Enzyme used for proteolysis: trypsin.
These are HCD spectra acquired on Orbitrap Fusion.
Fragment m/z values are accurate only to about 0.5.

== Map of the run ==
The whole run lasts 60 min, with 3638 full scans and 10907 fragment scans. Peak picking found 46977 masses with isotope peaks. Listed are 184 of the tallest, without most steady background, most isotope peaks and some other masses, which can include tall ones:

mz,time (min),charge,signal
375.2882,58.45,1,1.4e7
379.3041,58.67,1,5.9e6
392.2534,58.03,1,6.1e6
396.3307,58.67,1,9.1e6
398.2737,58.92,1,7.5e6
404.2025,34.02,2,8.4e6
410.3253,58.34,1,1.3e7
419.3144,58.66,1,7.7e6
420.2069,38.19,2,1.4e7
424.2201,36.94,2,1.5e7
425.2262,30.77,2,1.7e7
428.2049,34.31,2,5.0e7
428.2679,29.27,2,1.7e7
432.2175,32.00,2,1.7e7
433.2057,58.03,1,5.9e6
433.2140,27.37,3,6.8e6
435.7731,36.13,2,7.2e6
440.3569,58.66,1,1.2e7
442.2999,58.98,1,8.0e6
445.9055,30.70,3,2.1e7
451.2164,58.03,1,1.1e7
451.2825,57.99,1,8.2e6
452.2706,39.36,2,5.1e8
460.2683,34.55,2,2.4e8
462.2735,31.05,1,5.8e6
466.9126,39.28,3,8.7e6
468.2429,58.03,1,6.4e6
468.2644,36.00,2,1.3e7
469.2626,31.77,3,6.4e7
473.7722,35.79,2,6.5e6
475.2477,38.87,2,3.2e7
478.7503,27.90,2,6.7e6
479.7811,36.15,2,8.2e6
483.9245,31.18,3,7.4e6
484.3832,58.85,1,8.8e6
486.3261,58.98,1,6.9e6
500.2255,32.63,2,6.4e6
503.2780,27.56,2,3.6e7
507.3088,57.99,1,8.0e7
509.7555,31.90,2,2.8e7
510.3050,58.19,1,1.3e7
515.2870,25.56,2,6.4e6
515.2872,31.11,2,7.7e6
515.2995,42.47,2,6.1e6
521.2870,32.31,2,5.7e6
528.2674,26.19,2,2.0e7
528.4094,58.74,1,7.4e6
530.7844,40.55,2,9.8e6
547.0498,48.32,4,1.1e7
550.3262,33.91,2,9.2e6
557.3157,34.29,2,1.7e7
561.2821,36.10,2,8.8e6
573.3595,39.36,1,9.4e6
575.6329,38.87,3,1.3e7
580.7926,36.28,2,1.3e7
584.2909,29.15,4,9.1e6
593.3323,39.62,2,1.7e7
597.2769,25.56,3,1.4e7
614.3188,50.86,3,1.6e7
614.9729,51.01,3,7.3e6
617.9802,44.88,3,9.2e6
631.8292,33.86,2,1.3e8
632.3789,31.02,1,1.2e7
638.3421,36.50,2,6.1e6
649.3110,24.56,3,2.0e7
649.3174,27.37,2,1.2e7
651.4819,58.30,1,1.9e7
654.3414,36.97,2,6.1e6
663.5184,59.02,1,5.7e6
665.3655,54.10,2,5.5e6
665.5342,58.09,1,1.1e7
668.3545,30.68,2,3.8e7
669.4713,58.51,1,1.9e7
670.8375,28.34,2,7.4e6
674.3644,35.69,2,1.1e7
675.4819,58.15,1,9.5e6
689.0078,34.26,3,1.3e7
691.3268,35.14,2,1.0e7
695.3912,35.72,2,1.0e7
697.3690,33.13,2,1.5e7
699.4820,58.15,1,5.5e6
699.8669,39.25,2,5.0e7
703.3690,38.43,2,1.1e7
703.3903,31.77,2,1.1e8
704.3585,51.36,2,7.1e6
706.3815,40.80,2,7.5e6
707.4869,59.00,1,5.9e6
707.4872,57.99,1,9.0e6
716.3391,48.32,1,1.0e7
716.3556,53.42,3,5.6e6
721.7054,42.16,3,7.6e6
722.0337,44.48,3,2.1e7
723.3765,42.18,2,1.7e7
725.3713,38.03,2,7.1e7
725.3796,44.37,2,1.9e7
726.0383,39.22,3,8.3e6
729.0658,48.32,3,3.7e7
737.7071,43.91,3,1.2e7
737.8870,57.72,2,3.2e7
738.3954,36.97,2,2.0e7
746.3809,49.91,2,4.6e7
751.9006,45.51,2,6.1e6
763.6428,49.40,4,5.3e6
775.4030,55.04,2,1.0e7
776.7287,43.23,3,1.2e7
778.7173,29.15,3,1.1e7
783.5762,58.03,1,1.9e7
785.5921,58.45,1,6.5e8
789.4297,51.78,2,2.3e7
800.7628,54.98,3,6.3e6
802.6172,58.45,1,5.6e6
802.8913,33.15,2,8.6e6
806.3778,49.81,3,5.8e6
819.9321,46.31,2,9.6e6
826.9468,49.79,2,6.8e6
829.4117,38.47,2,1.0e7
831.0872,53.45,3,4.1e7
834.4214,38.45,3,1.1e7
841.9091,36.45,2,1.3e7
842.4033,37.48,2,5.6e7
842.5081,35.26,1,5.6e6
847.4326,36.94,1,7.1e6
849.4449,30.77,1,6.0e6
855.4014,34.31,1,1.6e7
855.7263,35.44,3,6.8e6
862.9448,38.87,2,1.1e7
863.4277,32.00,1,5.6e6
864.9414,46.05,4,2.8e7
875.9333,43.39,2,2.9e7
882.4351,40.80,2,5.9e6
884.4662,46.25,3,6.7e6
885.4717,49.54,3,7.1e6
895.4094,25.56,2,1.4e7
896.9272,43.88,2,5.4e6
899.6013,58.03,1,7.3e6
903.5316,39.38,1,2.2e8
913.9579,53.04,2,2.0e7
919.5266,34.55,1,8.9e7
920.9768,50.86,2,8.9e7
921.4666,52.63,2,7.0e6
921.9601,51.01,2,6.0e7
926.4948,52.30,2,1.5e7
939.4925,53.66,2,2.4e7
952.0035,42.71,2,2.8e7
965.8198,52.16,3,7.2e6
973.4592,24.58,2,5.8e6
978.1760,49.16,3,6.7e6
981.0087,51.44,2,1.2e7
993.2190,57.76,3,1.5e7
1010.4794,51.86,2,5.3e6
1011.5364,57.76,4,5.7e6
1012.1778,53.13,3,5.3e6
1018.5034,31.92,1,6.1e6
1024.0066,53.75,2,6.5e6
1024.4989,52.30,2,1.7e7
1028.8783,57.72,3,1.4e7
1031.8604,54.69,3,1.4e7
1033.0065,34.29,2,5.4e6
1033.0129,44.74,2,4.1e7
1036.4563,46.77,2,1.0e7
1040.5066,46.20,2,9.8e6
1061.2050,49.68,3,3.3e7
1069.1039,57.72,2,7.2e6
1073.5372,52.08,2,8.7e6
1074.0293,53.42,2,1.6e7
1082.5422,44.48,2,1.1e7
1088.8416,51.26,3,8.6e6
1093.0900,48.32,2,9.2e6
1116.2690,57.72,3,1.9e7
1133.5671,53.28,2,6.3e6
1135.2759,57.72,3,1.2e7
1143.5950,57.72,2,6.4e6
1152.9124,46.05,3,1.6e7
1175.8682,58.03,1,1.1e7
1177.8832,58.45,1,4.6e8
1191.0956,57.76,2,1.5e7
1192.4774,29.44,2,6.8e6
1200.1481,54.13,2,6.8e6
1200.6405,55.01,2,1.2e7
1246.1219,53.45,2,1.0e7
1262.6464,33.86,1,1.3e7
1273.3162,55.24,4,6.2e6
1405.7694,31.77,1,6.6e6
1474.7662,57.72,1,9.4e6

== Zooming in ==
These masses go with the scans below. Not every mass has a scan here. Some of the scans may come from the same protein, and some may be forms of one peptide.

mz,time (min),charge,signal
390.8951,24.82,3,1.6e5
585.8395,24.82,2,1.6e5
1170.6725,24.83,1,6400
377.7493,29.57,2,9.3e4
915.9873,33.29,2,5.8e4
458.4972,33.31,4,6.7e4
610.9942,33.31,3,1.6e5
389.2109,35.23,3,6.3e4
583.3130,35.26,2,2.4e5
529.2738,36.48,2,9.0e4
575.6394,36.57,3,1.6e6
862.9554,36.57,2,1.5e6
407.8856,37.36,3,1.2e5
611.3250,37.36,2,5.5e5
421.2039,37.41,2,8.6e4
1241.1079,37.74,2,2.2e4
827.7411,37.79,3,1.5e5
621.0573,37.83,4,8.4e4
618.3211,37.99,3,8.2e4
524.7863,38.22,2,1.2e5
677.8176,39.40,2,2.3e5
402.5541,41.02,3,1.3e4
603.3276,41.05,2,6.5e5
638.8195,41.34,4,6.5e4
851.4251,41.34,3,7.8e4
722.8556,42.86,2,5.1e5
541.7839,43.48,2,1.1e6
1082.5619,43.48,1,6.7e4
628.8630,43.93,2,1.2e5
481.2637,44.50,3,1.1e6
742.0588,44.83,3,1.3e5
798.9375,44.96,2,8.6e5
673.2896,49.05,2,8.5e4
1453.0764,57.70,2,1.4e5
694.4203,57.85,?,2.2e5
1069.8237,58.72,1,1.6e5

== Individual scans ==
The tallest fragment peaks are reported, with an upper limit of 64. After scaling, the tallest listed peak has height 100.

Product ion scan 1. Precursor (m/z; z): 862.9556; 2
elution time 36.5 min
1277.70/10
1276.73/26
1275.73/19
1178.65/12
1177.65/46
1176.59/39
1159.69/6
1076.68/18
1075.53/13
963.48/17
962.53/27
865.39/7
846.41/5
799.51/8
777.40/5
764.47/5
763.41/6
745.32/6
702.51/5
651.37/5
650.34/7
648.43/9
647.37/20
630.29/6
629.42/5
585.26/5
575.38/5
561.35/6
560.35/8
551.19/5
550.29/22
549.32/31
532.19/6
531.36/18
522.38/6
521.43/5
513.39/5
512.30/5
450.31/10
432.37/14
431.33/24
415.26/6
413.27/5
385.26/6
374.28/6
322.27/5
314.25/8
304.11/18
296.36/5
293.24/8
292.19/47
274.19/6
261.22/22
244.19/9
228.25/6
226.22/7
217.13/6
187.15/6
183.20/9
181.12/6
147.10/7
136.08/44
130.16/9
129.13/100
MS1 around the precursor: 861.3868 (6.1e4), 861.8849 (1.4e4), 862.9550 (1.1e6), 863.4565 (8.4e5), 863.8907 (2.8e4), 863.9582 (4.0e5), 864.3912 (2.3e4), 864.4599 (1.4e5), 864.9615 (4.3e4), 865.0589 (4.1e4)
Peak assignments:
147.10 y1
261.22 y2
374.28 y3
431.33 y4
560.35 y5
647.37 y6
962.53 y9
1075.53 y10
1176.59 y11
1275.73 y12
702.51 y13++
322.27 b3
450.31 b4
549.32 b5
650.34 b6
763.41 b7
129.13 y1-H2O
244.19 y2-NH3
413.27 y4-H2O
630.29 y6-NH3
846.41 y8-NH3
1159.69 y11-NH3
304.11 b3-H2O
531.36 b5-H2O
745.32 b7-H2O
1276.73 b12-H2O
521.43 a5
136.08 imm Y
532.19 b5-H2O M+1
648.43 y6 M+1
963.48 y9 M+1
Candidate: ASYKVTLVSESEGLNK
How sure: 0.99
Next best: -

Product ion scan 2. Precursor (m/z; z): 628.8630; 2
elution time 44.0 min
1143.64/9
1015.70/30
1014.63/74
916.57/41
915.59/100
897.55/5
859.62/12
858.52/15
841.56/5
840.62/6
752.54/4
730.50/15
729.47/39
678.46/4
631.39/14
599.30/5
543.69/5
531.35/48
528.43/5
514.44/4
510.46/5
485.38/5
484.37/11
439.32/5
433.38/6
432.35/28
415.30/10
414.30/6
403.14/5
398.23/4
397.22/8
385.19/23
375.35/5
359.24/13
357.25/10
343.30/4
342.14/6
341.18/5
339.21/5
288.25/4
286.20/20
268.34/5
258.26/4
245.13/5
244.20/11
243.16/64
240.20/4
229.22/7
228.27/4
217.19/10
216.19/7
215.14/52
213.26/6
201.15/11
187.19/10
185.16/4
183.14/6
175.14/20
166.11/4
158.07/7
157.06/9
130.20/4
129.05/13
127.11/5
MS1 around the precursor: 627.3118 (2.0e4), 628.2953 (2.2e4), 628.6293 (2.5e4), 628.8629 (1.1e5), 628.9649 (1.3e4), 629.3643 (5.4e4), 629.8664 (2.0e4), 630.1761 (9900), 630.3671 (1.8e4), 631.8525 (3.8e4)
Peak assignments:
175.14 y1
375.35 y3
432.35 y4
531.35 y5
729.47 y7
858.52 y8
915.59 y9
1014.63 y10
1143.64 y11
243.16 b2
342.14 b3
528.43 b5
157.06 y1-H2O
357.25 y3-H2O
414.30 y4-H2O
415.30 y4-NH3
840.62 y8-H2O
897.55 y9-H2O
215.14 a2
433.38 y4 M+1
730.50 y7 M+1
916.57 y9 M+1
1015.70 y10 M+1
Candidate: LEVGEVVVGTVR
How sure: 0.99
Next best: -

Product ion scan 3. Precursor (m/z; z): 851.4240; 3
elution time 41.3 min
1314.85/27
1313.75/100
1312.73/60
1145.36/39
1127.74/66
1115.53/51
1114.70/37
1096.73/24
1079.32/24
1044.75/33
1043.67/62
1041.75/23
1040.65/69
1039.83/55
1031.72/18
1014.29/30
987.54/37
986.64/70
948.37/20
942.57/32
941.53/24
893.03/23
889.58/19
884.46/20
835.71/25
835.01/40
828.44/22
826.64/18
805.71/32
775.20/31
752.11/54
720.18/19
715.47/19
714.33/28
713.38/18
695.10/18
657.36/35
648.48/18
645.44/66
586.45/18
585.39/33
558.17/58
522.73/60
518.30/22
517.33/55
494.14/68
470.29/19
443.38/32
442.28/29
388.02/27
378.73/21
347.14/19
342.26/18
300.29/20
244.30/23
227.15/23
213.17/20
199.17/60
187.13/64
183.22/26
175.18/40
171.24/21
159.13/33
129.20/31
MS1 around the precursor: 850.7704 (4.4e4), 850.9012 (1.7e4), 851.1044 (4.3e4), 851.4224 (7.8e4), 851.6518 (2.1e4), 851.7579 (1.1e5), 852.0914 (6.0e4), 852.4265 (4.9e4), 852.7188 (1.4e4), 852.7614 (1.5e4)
Peak assignments:
175.18 y1
347.14 y3
517.33 y5
645.44 y6
388.02 y7++
889.58 y8
986.64 y9
1043.67 y10
1114.70 y11
1312.73 y13
713.38 y14++
835.01 y16++
1014.29 y19++
752.11 y21+++
187.13 b2
300.29 b3
884.46 b8
720.18 b13++
442.28 y4-H2O
159.13 imm W
518.30 y5 M+1
987.54 y9 M+1
1044.75 y10 M+1
Candidate: GELPEGWDKDLPTAGPDEKGLATR
How sure: 0.99
Next best: -

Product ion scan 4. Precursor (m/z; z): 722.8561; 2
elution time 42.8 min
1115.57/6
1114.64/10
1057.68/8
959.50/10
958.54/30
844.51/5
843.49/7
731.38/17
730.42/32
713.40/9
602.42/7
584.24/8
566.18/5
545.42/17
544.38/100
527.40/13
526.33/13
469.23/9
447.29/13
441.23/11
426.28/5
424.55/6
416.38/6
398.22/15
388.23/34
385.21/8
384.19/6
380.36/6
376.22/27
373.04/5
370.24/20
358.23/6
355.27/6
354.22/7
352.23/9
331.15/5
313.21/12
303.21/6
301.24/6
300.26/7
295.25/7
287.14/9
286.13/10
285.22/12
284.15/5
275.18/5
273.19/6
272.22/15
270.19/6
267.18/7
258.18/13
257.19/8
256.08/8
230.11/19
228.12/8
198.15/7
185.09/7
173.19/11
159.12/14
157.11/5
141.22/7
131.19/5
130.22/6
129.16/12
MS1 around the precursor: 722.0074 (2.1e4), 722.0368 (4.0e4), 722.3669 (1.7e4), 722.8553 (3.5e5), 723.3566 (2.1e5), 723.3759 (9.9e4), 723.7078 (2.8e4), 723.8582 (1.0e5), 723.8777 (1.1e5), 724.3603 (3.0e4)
Peak assignments:
275.18 y2
376.22 y3
447.29 y4
544.38 y5
730.42 y6
843.49 y7
958.54 y8
1057.68 y9
1114.64 y10
173.19 b2
230.11 b3
331.15 b4
388.23 b5
602.42 b7
129.16 y1-H2O
257.19 y2-H2O
258.18 y2-NH3
358.23 y3-H2O
526.33 y5-H2O
527.40 y5-NH3
713.40 y6-NH3
313.21 b4-H2O
370.24 b5-H2O
469.23 b6-H2O
584.24 b7-H2O
303.21 a4
159.12 imm W
545.42 y5 M+1
731.38 y6 M+1
959.50 y8 M+1
1115.57 y10 M+1
Candidate: GDGTGVDIWPATQK
How sure: 0.99
Next best: -

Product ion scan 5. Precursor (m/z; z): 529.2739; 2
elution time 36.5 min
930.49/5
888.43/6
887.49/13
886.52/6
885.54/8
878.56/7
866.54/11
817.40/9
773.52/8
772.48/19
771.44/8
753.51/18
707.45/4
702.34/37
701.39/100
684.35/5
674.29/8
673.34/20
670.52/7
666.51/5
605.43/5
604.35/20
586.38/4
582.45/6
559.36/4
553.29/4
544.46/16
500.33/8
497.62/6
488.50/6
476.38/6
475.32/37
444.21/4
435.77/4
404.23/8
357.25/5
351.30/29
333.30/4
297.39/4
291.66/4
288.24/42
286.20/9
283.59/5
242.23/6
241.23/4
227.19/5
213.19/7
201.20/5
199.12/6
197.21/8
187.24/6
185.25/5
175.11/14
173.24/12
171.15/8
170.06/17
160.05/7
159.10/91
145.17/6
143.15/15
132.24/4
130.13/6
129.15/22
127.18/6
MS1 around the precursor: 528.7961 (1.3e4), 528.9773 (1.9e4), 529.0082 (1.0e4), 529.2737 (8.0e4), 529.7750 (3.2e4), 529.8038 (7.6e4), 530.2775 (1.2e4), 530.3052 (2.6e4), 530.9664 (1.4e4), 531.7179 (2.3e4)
Peak assignments:
175.11 y1
333.30 y3
404.23 y4
475.32 y5
604.35 y6
701.39 y7
351.30 y7++
887.49 y8
444.21 y8++
171.15 b2
357.25 b3
586.38 y6-H2O
684.35 y7-NH3
707.45 b7-H2O
143.15 a2
159.10 imm W
476.38 y5 M+1
605.43 y6 M+1
702.34 y7 M+1
888.43 y8 M+1
Candidate: AVWPEAASAR
How sure: 0.99
Next best: -

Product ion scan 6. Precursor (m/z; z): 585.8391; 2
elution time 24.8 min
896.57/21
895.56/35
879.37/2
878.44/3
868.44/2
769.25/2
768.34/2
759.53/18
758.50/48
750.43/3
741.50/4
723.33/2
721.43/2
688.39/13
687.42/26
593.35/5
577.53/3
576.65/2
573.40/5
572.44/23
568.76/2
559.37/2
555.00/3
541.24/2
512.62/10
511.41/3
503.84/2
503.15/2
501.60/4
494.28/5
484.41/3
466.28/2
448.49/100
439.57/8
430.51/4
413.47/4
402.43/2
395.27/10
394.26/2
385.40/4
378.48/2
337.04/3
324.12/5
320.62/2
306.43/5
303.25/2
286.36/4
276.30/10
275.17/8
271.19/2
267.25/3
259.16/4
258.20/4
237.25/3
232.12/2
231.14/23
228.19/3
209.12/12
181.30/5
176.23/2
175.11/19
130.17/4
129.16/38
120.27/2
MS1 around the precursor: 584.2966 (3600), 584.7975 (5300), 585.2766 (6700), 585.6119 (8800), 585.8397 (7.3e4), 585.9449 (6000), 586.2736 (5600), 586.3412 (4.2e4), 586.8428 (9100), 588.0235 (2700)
Peak assignments:
175.11 y1
303.25 y2
402.43 y3
572.44 y5
687.42 y6
758.50 y7
895.56 y8
448.49 y8++
512.62 y9++
276.30 b2
868.44 b8
258.20 b2-H2O
395.27 b3-H2O
466.28 b4-H2O
573.40 y5 M+1
688.39 y6 M+1
759.53 y7 M+1
896.57 y8 M+1
Candidate: FKHADAVVKR
How sure: 0.99
Next best: -

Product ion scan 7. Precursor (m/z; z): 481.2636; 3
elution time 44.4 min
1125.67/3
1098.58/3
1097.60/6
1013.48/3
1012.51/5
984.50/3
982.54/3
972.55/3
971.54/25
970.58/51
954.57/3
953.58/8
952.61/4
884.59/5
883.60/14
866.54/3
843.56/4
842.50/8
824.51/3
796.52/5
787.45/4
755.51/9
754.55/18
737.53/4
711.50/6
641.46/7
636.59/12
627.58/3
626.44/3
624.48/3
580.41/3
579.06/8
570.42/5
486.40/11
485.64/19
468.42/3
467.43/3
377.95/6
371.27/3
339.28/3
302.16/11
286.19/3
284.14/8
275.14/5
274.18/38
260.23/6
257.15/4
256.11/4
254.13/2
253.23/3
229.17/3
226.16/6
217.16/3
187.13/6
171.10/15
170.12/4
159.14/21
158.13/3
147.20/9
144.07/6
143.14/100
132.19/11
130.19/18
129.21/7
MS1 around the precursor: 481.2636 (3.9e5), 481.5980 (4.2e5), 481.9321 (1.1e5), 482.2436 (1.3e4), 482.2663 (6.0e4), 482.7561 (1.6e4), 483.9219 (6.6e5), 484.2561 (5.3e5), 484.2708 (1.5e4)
Peak assignments:
147.20 y1
260.23 y2
641.46 y5
754.55 y6
377.95 y6++
883.60 y7
970.58 y8
485.64 y8++
579.06 y9++
636.59 y10++
171.10 b2
286.19 b3
129.21 y1-H2O
130.19 y1-NH3
371.27 y3-NH3
467.43 y4-H2O
624.48 y5-NH3
737.53 y6-NH3
866.54 y7-NH3
952.61 y8-H2O
953.58 y8-NH3
143.14 a2
159.14 imm W
755.51 y6 M+1
884.59 y7 M+1
954.57 y8-NH3 M+1
971.54 y8 M+1
Candidate: GLDWSELRPQLK
How sure: 0.99
Next best: -

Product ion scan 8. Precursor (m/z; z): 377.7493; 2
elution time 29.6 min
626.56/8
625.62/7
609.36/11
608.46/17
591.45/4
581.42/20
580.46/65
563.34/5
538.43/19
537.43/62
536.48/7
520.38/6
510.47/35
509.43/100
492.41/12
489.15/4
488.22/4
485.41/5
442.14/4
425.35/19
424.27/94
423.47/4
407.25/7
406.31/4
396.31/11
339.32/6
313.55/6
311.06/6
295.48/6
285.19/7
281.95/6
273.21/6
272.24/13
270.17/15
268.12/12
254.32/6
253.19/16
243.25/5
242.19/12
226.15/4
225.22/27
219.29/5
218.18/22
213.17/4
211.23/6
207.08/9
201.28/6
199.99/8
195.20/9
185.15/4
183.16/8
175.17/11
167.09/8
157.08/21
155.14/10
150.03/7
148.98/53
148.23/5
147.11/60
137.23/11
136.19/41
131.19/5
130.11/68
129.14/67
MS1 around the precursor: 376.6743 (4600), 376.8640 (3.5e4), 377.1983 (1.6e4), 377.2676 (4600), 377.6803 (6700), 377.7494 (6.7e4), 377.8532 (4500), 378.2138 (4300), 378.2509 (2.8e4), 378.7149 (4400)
Peak assignments:
147.11 y1
218.18 y2
485.41 y5
270.17 b2
424.27 b4
537.43 b5
608.46 b6
130.11 y1-NH3
253.19 b2-NH3
406.31 b4-H2O
407.25 b4-NH3
520.38 b5-NH3
591.45 b6-NH3
129.14 a1
242.19 a2
339.32 a3
396.31 a4
425.35 b4 M+1
538.43 b5 M+1
Candidate: RLPGLAK
How sure: 0.90
Next best: -

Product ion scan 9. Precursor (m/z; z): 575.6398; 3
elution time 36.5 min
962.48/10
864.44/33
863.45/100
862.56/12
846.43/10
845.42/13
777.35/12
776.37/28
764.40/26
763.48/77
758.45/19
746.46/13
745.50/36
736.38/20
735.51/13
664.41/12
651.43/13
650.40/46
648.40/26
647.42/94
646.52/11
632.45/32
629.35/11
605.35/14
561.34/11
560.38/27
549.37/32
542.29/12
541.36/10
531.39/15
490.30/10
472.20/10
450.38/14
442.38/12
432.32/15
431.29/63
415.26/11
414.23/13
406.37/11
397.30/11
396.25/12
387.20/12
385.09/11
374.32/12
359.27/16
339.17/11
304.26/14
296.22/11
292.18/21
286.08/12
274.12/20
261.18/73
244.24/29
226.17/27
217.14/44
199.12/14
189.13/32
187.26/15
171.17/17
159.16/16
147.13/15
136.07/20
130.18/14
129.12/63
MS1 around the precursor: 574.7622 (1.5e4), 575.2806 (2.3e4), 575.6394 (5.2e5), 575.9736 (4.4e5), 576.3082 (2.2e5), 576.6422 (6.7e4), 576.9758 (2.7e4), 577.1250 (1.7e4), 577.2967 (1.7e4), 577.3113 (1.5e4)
The same neutral mass as scan 1, in a different charge state and at about the same time. Recurring here: scan 1's b7, y1, y2, y3, y4, y5, y6 and y9.
Peak assignments:
147.13 y1
261.18 y2
374.32 y3
431.29 y4
560.38 y5
647.42 y6
776.37 y7
863.45 y8
962.48 y9
159.16 b2
450.38 b4
549.37 b5
650.40 b6
763.48 b7
862.56 b8
129.12 y1-H2O
414.23 y4-NH3
542.29 y5-H2O
758.45 y7-H2O
632.45 b6-H2O
745.50 b7-H2O
735.51 a7
629.35 y6-H2O or y12-H2O++
136.07 imm Y
561.34 y5 M+1
648.40 y6 M+1
651.43 b6 M+1
764.40 b7 M+1
777.35 y7 M+1
864.44 y8 M+1
Candidate: ASYKVTLVSESEGLNK
How sure: 0.99
Next best: -

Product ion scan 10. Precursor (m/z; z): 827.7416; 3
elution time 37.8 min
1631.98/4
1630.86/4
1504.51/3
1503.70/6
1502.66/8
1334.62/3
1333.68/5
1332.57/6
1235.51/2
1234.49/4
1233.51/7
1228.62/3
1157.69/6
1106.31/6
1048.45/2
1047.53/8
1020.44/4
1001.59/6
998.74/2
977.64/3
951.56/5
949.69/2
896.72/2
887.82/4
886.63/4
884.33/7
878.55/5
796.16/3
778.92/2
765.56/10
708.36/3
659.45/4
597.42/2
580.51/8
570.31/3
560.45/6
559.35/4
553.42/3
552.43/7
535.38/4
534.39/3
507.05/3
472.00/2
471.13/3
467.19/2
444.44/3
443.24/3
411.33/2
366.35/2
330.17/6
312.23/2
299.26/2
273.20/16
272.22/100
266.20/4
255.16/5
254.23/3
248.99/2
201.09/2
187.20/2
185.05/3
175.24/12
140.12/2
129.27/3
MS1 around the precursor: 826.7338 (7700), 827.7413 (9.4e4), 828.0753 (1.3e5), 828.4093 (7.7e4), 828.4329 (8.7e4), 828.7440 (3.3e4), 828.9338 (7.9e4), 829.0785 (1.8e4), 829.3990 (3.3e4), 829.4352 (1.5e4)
Peak assignments:
175.24 y1
272.22 y2
951.56 y17++
330.17 b3
443.24 b4
580.51 b5
708.36 b6
765.56 b7
878.55 b8
977.64 b9
1047.53 b19++
254.23 y2-H2O
312.23 b3-H2O
187.20 a2
Candidate: ITDLHQGIVWGTNTDATDRDPR
How sure: 0.99
Next best: -

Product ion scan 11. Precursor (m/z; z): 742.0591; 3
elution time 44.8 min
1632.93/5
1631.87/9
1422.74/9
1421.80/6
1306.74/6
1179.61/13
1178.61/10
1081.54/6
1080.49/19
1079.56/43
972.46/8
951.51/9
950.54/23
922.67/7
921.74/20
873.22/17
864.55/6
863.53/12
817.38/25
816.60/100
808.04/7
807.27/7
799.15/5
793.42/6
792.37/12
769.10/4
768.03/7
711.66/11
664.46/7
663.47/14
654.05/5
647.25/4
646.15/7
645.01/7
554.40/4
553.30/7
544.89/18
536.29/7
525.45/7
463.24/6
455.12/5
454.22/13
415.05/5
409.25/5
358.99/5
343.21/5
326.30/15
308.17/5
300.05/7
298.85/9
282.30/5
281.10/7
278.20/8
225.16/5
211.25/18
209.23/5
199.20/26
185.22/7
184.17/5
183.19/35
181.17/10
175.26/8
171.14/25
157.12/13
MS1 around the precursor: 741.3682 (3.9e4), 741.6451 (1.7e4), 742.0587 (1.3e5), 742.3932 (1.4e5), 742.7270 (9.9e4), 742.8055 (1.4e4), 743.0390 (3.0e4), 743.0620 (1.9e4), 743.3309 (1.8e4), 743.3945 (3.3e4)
Peak assignments:
175.26 y1
463.24 y3
663.47 y5
792.37 y6
863.53 y7
950.54 y8
1079.56 y9
1178.61 y10
1306.74 y11
654.05 y11++
1421.80 y12
711.66 y12++
768.03 y13++
1631.87 y14
816.60 y14++
544.89 y14+++
873.22 y15++
921.74 y16++
972.46 y17++
185.22 b2
645.01 y11-H2O++
183.19 b4-H2O++
157.12 y1-H2O or a2
664.46 y5 M+1
793.42 y6 M+1
864.55 y7 M+1
951.51 y8 M+1
1080.49 y9 M+1
1632.93 y14 M+1
Candidate: LAPTPLPLDQVESAESLC(cam)KR
How sure: 0.99
Next best: -

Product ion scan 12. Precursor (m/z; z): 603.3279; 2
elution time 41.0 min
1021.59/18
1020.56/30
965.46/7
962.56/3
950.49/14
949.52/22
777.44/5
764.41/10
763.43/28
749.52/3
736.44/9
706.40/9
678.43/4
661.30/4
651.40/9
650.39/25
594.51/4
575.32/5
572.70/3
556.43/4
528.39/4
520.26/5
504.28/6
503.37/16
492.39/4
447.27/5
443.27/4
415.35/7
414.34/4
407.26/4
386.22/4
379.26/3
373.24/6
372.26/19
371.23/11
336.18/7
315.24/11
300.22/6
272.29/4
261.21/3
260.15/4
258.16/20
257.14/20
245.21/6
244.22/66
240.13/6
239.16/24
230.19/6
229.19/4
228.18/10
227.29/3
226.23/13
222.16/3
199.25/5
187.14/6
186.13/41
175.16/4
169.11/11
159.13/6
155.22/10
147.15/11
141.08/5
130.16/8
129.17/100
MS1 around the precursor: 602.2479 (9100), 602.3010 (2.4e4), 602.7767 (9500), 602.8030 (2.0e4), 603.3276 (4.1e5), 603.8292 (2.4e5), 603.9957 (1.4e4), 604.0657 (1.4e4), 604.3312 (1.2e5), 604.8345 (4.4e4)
Peak assignments:
147.15 y1
244.22 y2
315.24 y3
372.26 y4
503.37 y5
650.39 y6
763.43 y7
949.52 y8
1020.56 y9
186.13 b2
257.14 b3
443.27 b4
556.43 b5
962.56 b9
129.17 y1-H2O
226.23 y2-H2O
169.11 b2-NH3
239.16 b3-H2O
415.35 a4
528.39 a5
594.51 prec-H2O++
159.13 imm W
373.24 y4 M+1
504.28 y5 M+1
651.40 y6 M+1
764.41 y7 M+1
950.49 y8 M+1
1021.59 y9 M+1
Candidate: GKAWLFMGAPK
How sure: 0.99
Next best: -

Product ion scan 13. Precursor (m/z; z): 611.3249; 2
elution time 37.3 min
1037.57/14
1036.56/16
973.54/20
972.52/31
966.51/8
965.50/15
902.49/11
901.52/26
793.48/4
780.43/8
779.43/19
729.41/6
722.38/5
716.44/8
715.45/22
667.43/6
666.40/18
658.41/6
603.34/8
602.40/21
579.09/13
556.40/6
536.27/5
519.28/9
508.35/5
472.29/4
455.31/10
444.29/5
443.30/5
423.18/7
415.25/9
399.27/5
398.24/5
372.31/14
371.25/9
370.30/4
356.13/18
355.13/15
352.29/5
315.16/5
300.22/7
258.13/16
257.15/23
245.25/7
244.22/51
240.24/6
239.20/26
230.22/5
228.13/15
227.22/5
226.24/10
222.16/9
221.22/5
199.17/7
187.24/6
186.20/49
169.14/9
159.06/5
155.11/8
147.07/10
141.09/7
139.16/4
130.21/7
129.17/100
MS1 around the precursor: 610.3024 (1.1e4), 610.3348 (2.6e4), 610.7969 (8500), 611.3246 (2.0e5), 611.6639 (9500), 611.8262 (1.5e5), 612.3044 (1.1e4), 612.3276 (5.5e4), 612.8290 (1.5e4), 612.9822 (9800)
Against scan 12, the neutral mass is about 15.99 Da heavier. Recurring here: that scan's b2, b3, b4, b5, y1, y2, y3 and y4. Moved by the same mass: that scan's y5 to 519.28, y6 to 666.40, y7 to 779.43, y8 to 965.50, y9 to 1036.56.
Peak assignments:
147.07 y1
244.22 y2
315.16 y3
372.31 y4
519.28 y5
666.40 y6
779.43 y7
965.50 y8
1036.56 y9
186.20 b2
257.15 b3
443.30 b4
556.40 b5
129.17 y1-H2O
226.24 y2-H2O
355.13 y4-NH3
169.14 b2-NH3
239.20 b3-H2O
415.25 a4
602.40 prec-H2O++
159.06 imm W
667.43 y6 M+1
780.43 y7 M+1
966.51 y8 M+1
Candidate: GKAWLFM(ox)GAPK
How sure: 0.99
Next best: -

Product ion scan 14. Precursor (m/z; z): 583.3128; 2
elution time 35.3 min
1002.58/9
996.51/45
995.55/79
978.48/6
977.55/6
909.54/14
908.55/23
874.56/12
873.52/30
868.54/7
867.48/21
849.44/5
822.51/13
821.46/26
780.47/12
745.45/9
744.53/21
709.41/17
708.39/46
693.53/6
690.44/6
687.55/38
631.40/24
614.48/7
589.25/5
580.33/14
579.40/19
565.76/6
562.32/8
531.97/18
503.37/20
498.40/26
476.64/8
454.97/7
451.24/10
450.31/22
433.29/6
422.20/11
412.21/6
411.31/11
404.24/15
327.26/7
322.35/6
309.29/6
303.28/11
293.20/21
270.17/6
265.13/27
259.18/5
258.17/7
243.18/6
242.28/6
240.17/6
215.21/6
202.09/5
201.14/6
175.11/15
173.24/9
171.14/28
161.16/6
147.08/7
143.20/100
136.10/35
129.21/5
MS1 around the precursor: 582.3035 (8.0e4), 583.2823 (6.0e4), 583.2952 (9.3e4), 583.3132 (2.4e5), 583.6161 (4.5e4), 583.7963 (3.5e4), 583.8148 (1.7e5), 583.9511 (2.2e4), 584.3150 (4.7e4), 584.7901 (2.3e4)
Peak assignments:
147.08 y1
303.28 y2
450.31 y3
579.40 y4
708.39 y5
821.46 y6
411.31 y6++
908.55 y7
454.97 y7++
995.55 y8
498.40 y8++
171.14 b2
258.17 b3
129.21 y1-H2O
433.29 y3-NH3
562.32 y4-NH3
690.44 y5-H2O
977.55 y8-H2O
240.17 b3-H2O
327.26 b4-H2O
1002.58 b9-NH3
143.20 a2
709.41 y5 M+1
822.51 y6 M+1
909.54 y7 M+1
996.51 y8 M+1
Candidate: GISSLEEFRK
How sure: 0.99
Next best: -

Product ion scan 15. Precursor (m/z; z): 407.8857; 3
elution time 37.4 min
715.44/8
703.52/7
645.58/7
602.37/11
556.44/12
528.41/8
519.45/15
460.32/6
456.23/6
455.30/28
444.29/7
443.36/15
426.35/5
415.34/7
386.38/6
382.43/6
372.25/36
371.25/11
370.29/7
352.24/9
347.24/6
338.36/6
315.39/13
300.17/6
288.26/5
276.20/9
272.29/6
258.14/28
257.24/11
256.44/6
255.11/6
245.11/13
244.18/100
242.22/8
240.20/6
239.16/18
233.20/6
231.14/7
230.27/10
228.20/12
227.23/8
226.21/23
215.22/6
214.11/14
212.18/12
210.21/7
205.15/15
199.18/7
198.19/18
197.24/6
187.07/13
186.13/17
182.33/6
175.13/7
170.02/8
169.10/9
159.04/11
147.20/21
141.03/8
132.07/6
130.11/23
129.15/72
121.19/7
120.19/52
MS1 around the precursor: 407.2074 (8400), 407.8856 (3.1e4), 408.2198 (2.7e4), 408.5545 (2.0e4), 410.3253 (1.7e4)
Same neutral mass as scan 13, at another charge and at about the same time. Shared peaks include that scan's b2, b3, b4, b5, y1, y2, y3 and y4.
Peak assignments:
147.20 y1
244.18 y2
315.39 y3
372.25 y4
186.13 b2
257.24 b3
443.36 b4
556.44 b5
703.52 b6
352.24 b6++
226.21 y2-H2O
169.10 b2-NH3
239.16 b3-H2O
129.15 y1-H2O or b3++
120.19 imm F
159.04 imm W
Candidate: GKAWLFM(ox)GAPK
How sure: 0.99
Next best: -

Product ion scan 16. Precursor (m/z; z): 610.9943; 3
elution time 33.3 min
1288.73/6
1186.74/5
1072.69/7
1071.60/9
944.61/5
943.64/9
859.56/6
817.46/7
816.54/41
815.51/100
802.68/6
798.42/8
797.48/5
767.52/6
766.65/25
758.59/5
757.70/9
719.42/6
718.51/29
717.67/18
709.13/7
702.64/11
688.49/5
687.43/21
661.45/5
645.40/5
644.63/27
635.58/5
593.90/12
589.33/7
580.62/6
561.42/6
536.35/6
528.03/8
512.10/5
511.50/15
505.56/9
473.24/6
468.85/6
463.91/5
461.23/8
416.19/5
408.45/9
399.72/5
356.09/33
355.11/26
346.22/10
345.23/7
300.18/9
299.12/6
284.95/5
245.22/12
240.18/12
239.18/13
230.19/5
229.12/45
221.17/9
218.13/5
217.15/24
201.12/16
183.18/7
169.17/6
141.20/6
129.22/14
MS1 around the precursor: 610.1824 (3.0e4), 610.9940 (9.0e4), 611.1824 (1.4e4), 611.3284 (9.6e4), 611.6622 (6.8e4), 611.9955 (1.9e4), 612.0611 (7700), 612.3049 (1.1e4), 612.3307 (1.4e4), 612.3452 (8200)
Peak assignments:
416.19 y3
661.45 y6
718.51 y7
815.51 y8
408.45 y8++
943.64 y9
1071.60 y10
536.35 y10++
1186.74 y11
593.90 y11++
644.63 y12++
717.67 y13++
766.65 y14++
511.50 y14+++
859.56 y16++
229.12 b2
300.18 b3
129.22 y1-H2O
797.48 y8-H2O
798.42 y8-NH3
201.12 a2
719.42 y7 M+1
816.54 y8 M+1
944.61 y9 M+1
1072.69 y10 M+1
Candidate: LDAPFTDQKPGTSGLRK
How sure: 0.99
Next best: -

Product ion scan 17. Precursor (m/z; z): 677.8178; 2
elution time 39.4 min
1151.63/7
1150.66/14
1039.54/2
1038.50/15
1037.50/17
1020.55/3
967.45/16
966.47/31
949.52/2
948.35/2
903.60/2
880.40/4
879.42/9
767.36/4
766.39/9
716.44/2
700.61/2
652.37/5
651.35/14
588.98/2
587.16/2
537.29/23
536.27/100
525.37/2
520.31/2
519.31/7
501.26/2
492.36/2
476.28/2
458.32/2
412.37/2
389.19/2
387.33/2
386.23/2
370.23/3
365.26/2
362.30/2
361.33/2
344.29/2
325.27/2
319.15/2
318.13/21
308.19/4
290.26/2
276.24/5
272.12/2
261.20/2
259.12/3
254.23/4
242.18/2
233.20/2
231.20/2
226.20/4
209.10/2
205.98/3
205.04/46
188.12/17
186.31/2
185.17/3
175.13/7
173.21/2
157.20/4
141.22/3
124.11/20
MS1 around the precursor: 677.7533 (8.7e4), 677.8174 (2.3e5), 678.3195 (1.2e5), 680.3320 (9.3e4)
Peak assignments:
175.13 y1
276.24 y2
536.27 y4
651.35 y5
766.39 y6
879.42 y7
966.47 y8
389.19 b4
476.28 b5
157.20 y1-H2O
259.12 y2-NH3
519.31 y4-NH3
361.33 a4
520.31 y4-NH3 M+1
537.29 y4 M+1
652.37 y5 M+1
767.36 y6 M+1
880.40 y7 M+1
967.45 y8 M+1
Candidate: GMLSSLDDPYTR
How sure: 0.99
Next best: -

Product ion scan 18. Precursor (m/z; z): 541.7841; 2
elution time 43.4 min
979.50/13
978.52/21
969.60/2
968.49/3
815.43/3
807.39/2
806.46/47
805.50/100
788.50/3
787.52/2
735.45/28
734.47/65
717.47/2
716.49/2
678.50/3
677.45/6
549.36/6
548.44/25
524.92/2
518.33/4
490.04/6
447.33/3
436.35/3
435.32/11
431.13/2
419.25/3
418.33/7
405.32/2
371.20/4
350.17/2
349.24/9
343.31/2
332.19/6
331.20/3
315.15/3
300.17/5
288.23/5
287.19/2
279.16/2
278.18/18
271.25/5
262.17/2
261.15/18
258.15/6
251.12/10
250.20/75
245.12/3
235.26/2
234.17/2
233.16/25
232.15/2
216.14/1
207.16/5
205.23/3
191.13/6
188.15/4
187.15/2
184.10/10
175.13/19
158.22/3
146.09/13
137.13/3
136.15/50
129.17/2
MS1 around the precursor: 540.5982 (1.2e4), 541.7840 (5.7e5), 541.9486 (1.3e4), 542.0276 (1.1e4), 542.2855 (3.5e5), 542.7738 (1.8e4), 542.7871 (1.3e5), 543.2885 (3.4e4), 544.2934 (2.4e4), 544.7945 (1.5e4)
Peak assignments:
175.13 y1
288.23 y2
435.32 y3
548.44 y4
677.45 y5
734.47 y6
805.50 y7
968.49 y8
278.18 b2
349.24 b3
158.22 y1-NH3
271.25 y2-NH3
418.33 y3-NH3
716.49 y6-H2O
717.47 y6-NH3
787.52 y7-H2O
788.50 y7-NH3
261.15 b2-NH3
331.20 b3-H2O
332.19 b3-NH3
518.33 b5-NH3
250.20 a2
136.15 imm Y
350.17 b3 M+1
436.35 y3 M+1
549.36 y4 M+1
678.50 y5 M+1
735.45 y6 M+1
806.46 y7 M+1
969.60 y8 M+1
Candidate: NYAGEIFLR
How sure: 0.99
Next best: -

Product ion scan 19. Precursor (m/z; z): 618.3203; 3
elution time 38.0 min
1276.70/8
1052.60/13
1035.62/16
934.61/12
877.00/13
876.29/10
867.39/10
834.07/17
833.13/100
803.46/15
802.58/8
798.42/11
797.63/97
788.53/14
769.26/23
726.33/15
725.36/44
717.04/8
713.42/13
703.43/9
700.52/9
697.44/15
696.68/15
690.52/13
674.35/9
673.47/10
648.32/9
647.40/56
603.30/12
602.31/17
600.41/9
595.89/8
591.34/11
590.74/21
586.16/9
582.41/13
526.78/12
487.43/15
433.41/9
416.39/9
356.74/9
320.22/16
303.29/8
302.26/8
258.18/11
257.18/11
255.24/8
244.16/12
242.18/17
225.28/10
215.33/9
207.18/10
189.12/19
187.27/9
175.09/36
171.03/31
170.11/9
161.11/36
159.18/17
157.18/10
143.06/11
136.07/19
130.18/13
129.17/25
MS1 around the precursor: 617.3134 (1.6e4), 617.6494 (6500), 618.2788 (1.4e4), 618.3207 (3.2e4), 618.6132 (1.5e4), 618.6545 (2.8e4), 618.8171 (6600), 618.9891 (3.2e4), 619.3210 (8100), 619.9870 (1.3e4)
Peak assignments:
175.09 y1
1052.60 y9
526.78 y9++
590.74 y10++
647.40 y11++
725.36 y13++
769.26 y14++
797.63 y15++
833.13 y16++
189.12 b2
673.47 b8
171.03 b2-H2O
242.18 b3-H2O
703.43 b15-H2O++
161.11 a2
1276.70 y11-NH3 or b14-H2O
Candidate: TSAGSGVLQTSFASEVRR
How sure: 0.99
Next best: -

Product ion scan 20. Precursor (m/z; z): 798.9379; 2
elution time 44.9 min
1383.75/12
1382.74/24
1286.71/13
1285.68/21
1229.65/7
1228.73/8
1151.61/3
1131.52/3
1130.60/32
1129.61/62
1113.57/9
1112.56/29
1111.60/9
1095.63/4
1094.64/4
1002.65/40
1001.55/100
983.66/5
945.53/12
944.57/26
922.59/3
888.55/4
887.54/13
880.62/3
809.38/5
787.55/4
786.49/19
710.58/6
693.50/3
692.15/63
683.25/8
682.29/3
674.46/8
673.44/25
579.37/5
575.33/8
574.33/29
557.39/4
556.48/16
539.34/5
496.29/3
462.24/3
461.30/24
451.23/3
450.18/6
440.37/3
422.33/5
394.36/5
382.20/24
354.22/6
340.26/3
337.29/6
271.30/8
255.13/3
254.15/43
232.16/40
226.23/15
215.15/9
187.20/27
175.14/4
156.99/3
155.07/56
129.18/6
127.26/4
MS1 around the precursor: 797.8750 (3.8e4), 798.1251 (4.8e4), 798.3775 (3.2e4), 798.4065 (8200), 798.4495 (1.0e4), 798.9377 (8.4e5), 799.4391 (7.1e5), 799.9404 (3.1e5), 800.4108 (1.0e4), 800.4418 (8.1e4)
Peak assignments:
175.14 y1
232.16 y2
461.30 y5
574.33 y6
673.44 y7
786.49 y8
887.54 y9
944.57 y10
1001.55 y11
1129.61 y12
1228.73 y13
1285.68 y14
1382.74 y15
692.15 y15++
215.15 b2
983.66 y11-H2O
1111.60 y12-H2O
1112.56 y12-NH3
556.48 y12-H2O++
450.18 b5-H2O
579.37 b6-NH3
693.50 b8-NH3
187.20 a2
440.37 a5
462.24 y5 M+1
575.33 y6 M+1
674.46 y7 M+1
787.55 y8 M+1
888.55 y9 M+1
945.53 y10 M+1
1002.65 y11 M+1
1113.57 y12-NH3 M+1
1130.60 y12 M+1
1229.65 y13 M+1
1286.71 y14 M+1
1383.75 y15 M+1
Candidate: TLPGVQGGTLVLGGDGR
How sure: 0.99
Next best: -

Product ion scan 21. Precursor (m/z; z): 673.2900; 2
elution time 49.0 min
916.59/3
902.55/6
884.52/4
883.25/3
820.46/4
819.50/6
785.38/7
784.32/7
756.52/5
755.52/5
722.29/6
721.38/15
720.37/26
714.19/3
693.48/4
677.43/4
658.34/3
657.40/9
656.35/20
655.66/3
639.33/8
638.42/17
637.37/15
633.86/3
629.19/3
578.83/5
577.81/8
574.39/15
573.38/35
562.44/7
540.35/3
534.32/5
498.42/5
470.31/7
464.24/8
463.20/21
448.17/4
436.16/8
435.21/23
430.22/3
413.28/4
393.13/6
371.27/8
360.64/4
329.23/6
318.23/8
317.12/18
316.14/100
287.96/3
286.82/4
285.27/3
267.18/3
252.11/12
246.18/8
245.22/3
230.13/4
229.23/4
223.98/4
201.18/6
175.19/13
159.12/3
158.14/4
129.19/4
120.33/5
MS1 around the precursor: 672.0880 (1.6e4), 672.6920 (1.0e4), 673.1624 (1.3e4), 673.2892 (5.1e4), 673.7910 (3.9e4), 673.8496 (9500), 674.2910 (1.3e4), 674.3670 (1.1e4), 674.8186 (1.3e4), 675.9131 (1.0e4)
Peak assignments:
175.19 y1
540.35 y4
637.37 y5
784.32 y6
316.14 b3
463.20 b4
158.14 y1-NH3
245.22 y2-NH3
435.21 a4
534.32 a5
464.24 b4 M+1
Candidate: (pyro)-QGM(ox)FVM(ox)PFMSR
How sure: 0.99
Next best: -

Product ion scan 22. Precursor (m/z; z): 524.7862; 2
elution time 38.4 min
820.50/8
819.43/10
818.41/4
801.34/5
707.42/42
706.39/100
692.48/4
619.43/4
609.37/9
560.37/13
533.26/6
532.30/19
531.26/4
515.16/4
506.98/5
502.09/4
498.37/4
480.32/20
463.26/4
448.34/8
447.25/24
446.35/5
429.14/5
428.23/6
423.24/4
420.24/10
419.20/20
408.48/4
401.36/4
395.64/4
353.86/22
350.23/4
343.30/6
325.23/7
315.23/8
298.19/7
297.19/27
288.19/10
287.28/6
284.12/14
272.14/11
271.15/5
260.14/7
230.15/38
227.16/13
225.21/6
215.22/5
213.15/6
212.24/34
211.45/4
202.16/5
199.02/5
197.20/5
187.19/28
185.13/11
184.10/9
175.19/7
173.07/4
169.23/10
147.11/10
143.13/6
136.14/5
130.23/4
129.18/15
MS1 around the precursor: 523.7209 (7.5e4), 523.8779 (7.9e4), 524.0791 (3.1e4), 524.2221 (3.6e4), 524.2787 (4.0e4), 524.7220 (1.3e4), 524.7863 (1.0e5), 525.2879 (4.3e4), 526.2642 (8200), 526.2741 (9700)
Peak assignments:
147.11 y1
260.14 y2
480.32 y4
609.37 y5
706.39 y6
353.86 y6++
819.43 y7
230.15 b3
343.30 b4
463.26 y4-NH3
212.24 b3-H2O
325.23 b4-H2O
202.16 a3
315.23 a4
129.18 b2 or y1-H2O
136.14 imm Y
707.42 y6 M+1
Candidate: GATIPEGYLK
How sure: 0.99
Next best: -

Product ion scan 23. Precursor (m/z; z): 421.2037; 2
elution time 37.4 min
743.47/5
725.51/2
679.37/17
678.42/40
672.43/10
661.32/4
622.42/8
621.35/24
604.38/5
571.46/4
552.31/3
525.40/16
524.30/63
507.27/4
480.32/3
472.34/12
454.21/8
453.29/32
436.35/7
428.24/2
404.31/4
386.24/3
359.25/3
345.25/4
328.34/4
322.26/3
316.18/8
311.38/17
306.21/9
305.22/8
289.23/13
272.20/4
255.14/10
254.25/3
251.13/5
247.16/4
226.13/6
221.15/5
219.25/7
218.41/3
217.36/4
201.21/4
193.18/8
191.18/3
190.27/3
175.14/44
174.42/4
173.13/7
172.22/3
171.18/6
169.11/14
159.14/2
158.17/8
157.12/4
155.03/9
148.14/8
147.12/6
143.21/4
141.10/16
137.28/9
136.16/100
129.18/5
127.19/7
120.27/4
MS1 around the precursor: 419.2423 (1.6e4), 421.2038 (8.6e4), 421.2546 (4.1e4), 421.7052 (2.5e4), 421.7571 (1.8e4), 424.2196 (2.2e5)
Peak assignments:
175.14 y1
306.21 y2
453.29 y3
524.30 y4
621.35 y5
311.38 y5++
678.42 y6
221.15 b2
157.12 y1-H2O
158.17 y1-NH3
289.23 y2-NH3
507.27 y4-NH3
604.38 y5-NH3
661.32 y6-NH3
193.18 a2
120.27 imm F
454.21 y3 M+1
525.40 y4 M+1
622.42 y5 M+1
679.37 y6 M+1
Candidate: YGPAFMR
How sure: 0.99
Next best: -

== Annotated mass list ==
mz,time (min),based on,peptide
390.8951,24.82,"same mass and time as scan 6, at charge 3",FKHADAVVKR
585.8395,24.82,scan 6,FKHADAVVKR
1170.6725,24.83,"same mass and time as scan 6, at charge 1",FKHADAVVKR
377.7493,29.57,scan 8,RLPGLAK
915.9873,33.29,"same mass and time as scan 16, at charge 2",LDAPFTDQKPGTSGLRK
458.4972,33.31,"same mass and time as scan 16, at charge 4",LDAPFTDQKPGTSGLRK
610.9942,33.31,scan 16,LDAPFTDQKPGTSGLRK
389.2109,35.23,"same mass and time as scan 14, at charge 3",GISSLEEFRK
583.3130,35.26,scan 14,GISSLEEFRK
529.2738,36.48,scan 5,AVWPEAASAR
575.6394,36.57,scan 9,ASYKVTLVSESEGLNK
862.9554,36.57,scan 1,ASYKVTLVSESEGLNK
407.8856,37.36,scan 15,GKAWLFM(ox)GAPK
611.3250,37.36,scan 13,GKAWLFM(ox)GAPK
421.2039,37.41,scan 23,YGPAFMR
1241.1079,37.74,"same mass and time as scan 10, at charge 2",ITDLHQGIVWGTNTDATDRDPR
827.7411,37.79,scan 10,ITDLHQGIVWGTNTDATDRDPR
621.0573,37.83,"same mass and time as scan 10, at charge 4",ITDLHQGIVWGTNTDATDRDPR
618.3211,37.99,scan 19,TSAGSGVLQTSFASEVRR
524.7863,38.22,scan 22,GATIPEGYLK
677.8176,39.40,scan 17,GMLSSLDDPYTR
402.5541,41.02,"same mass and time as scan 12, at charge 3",GKAWLFMGAPK
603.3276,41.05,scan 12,GKAWLFMGAPK
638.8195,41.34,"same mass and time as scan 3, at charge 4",GELPEGWDKDLPTAGPDEKGLATR
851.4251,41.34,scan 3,GELPEGWDKDLPTAGPDEKGLATR
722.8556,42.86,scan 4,GDGTGVDIWPATQK
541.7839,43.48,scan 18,NYAGEIFLR
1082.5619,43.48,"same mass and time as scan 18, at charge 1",NYAGEIFLR
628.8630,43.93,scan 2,LEVGEVVVGTVR
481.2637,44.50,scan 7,GLDWSELRPQLK
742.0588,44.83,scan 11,LAPTPLPLDQVESAESLC(cam)KR
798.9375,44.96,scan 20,TLPGVQGGTLVLGGDGR
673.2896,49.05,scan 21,(pyro)-QGM(ox)FVM(ox)PFMSR
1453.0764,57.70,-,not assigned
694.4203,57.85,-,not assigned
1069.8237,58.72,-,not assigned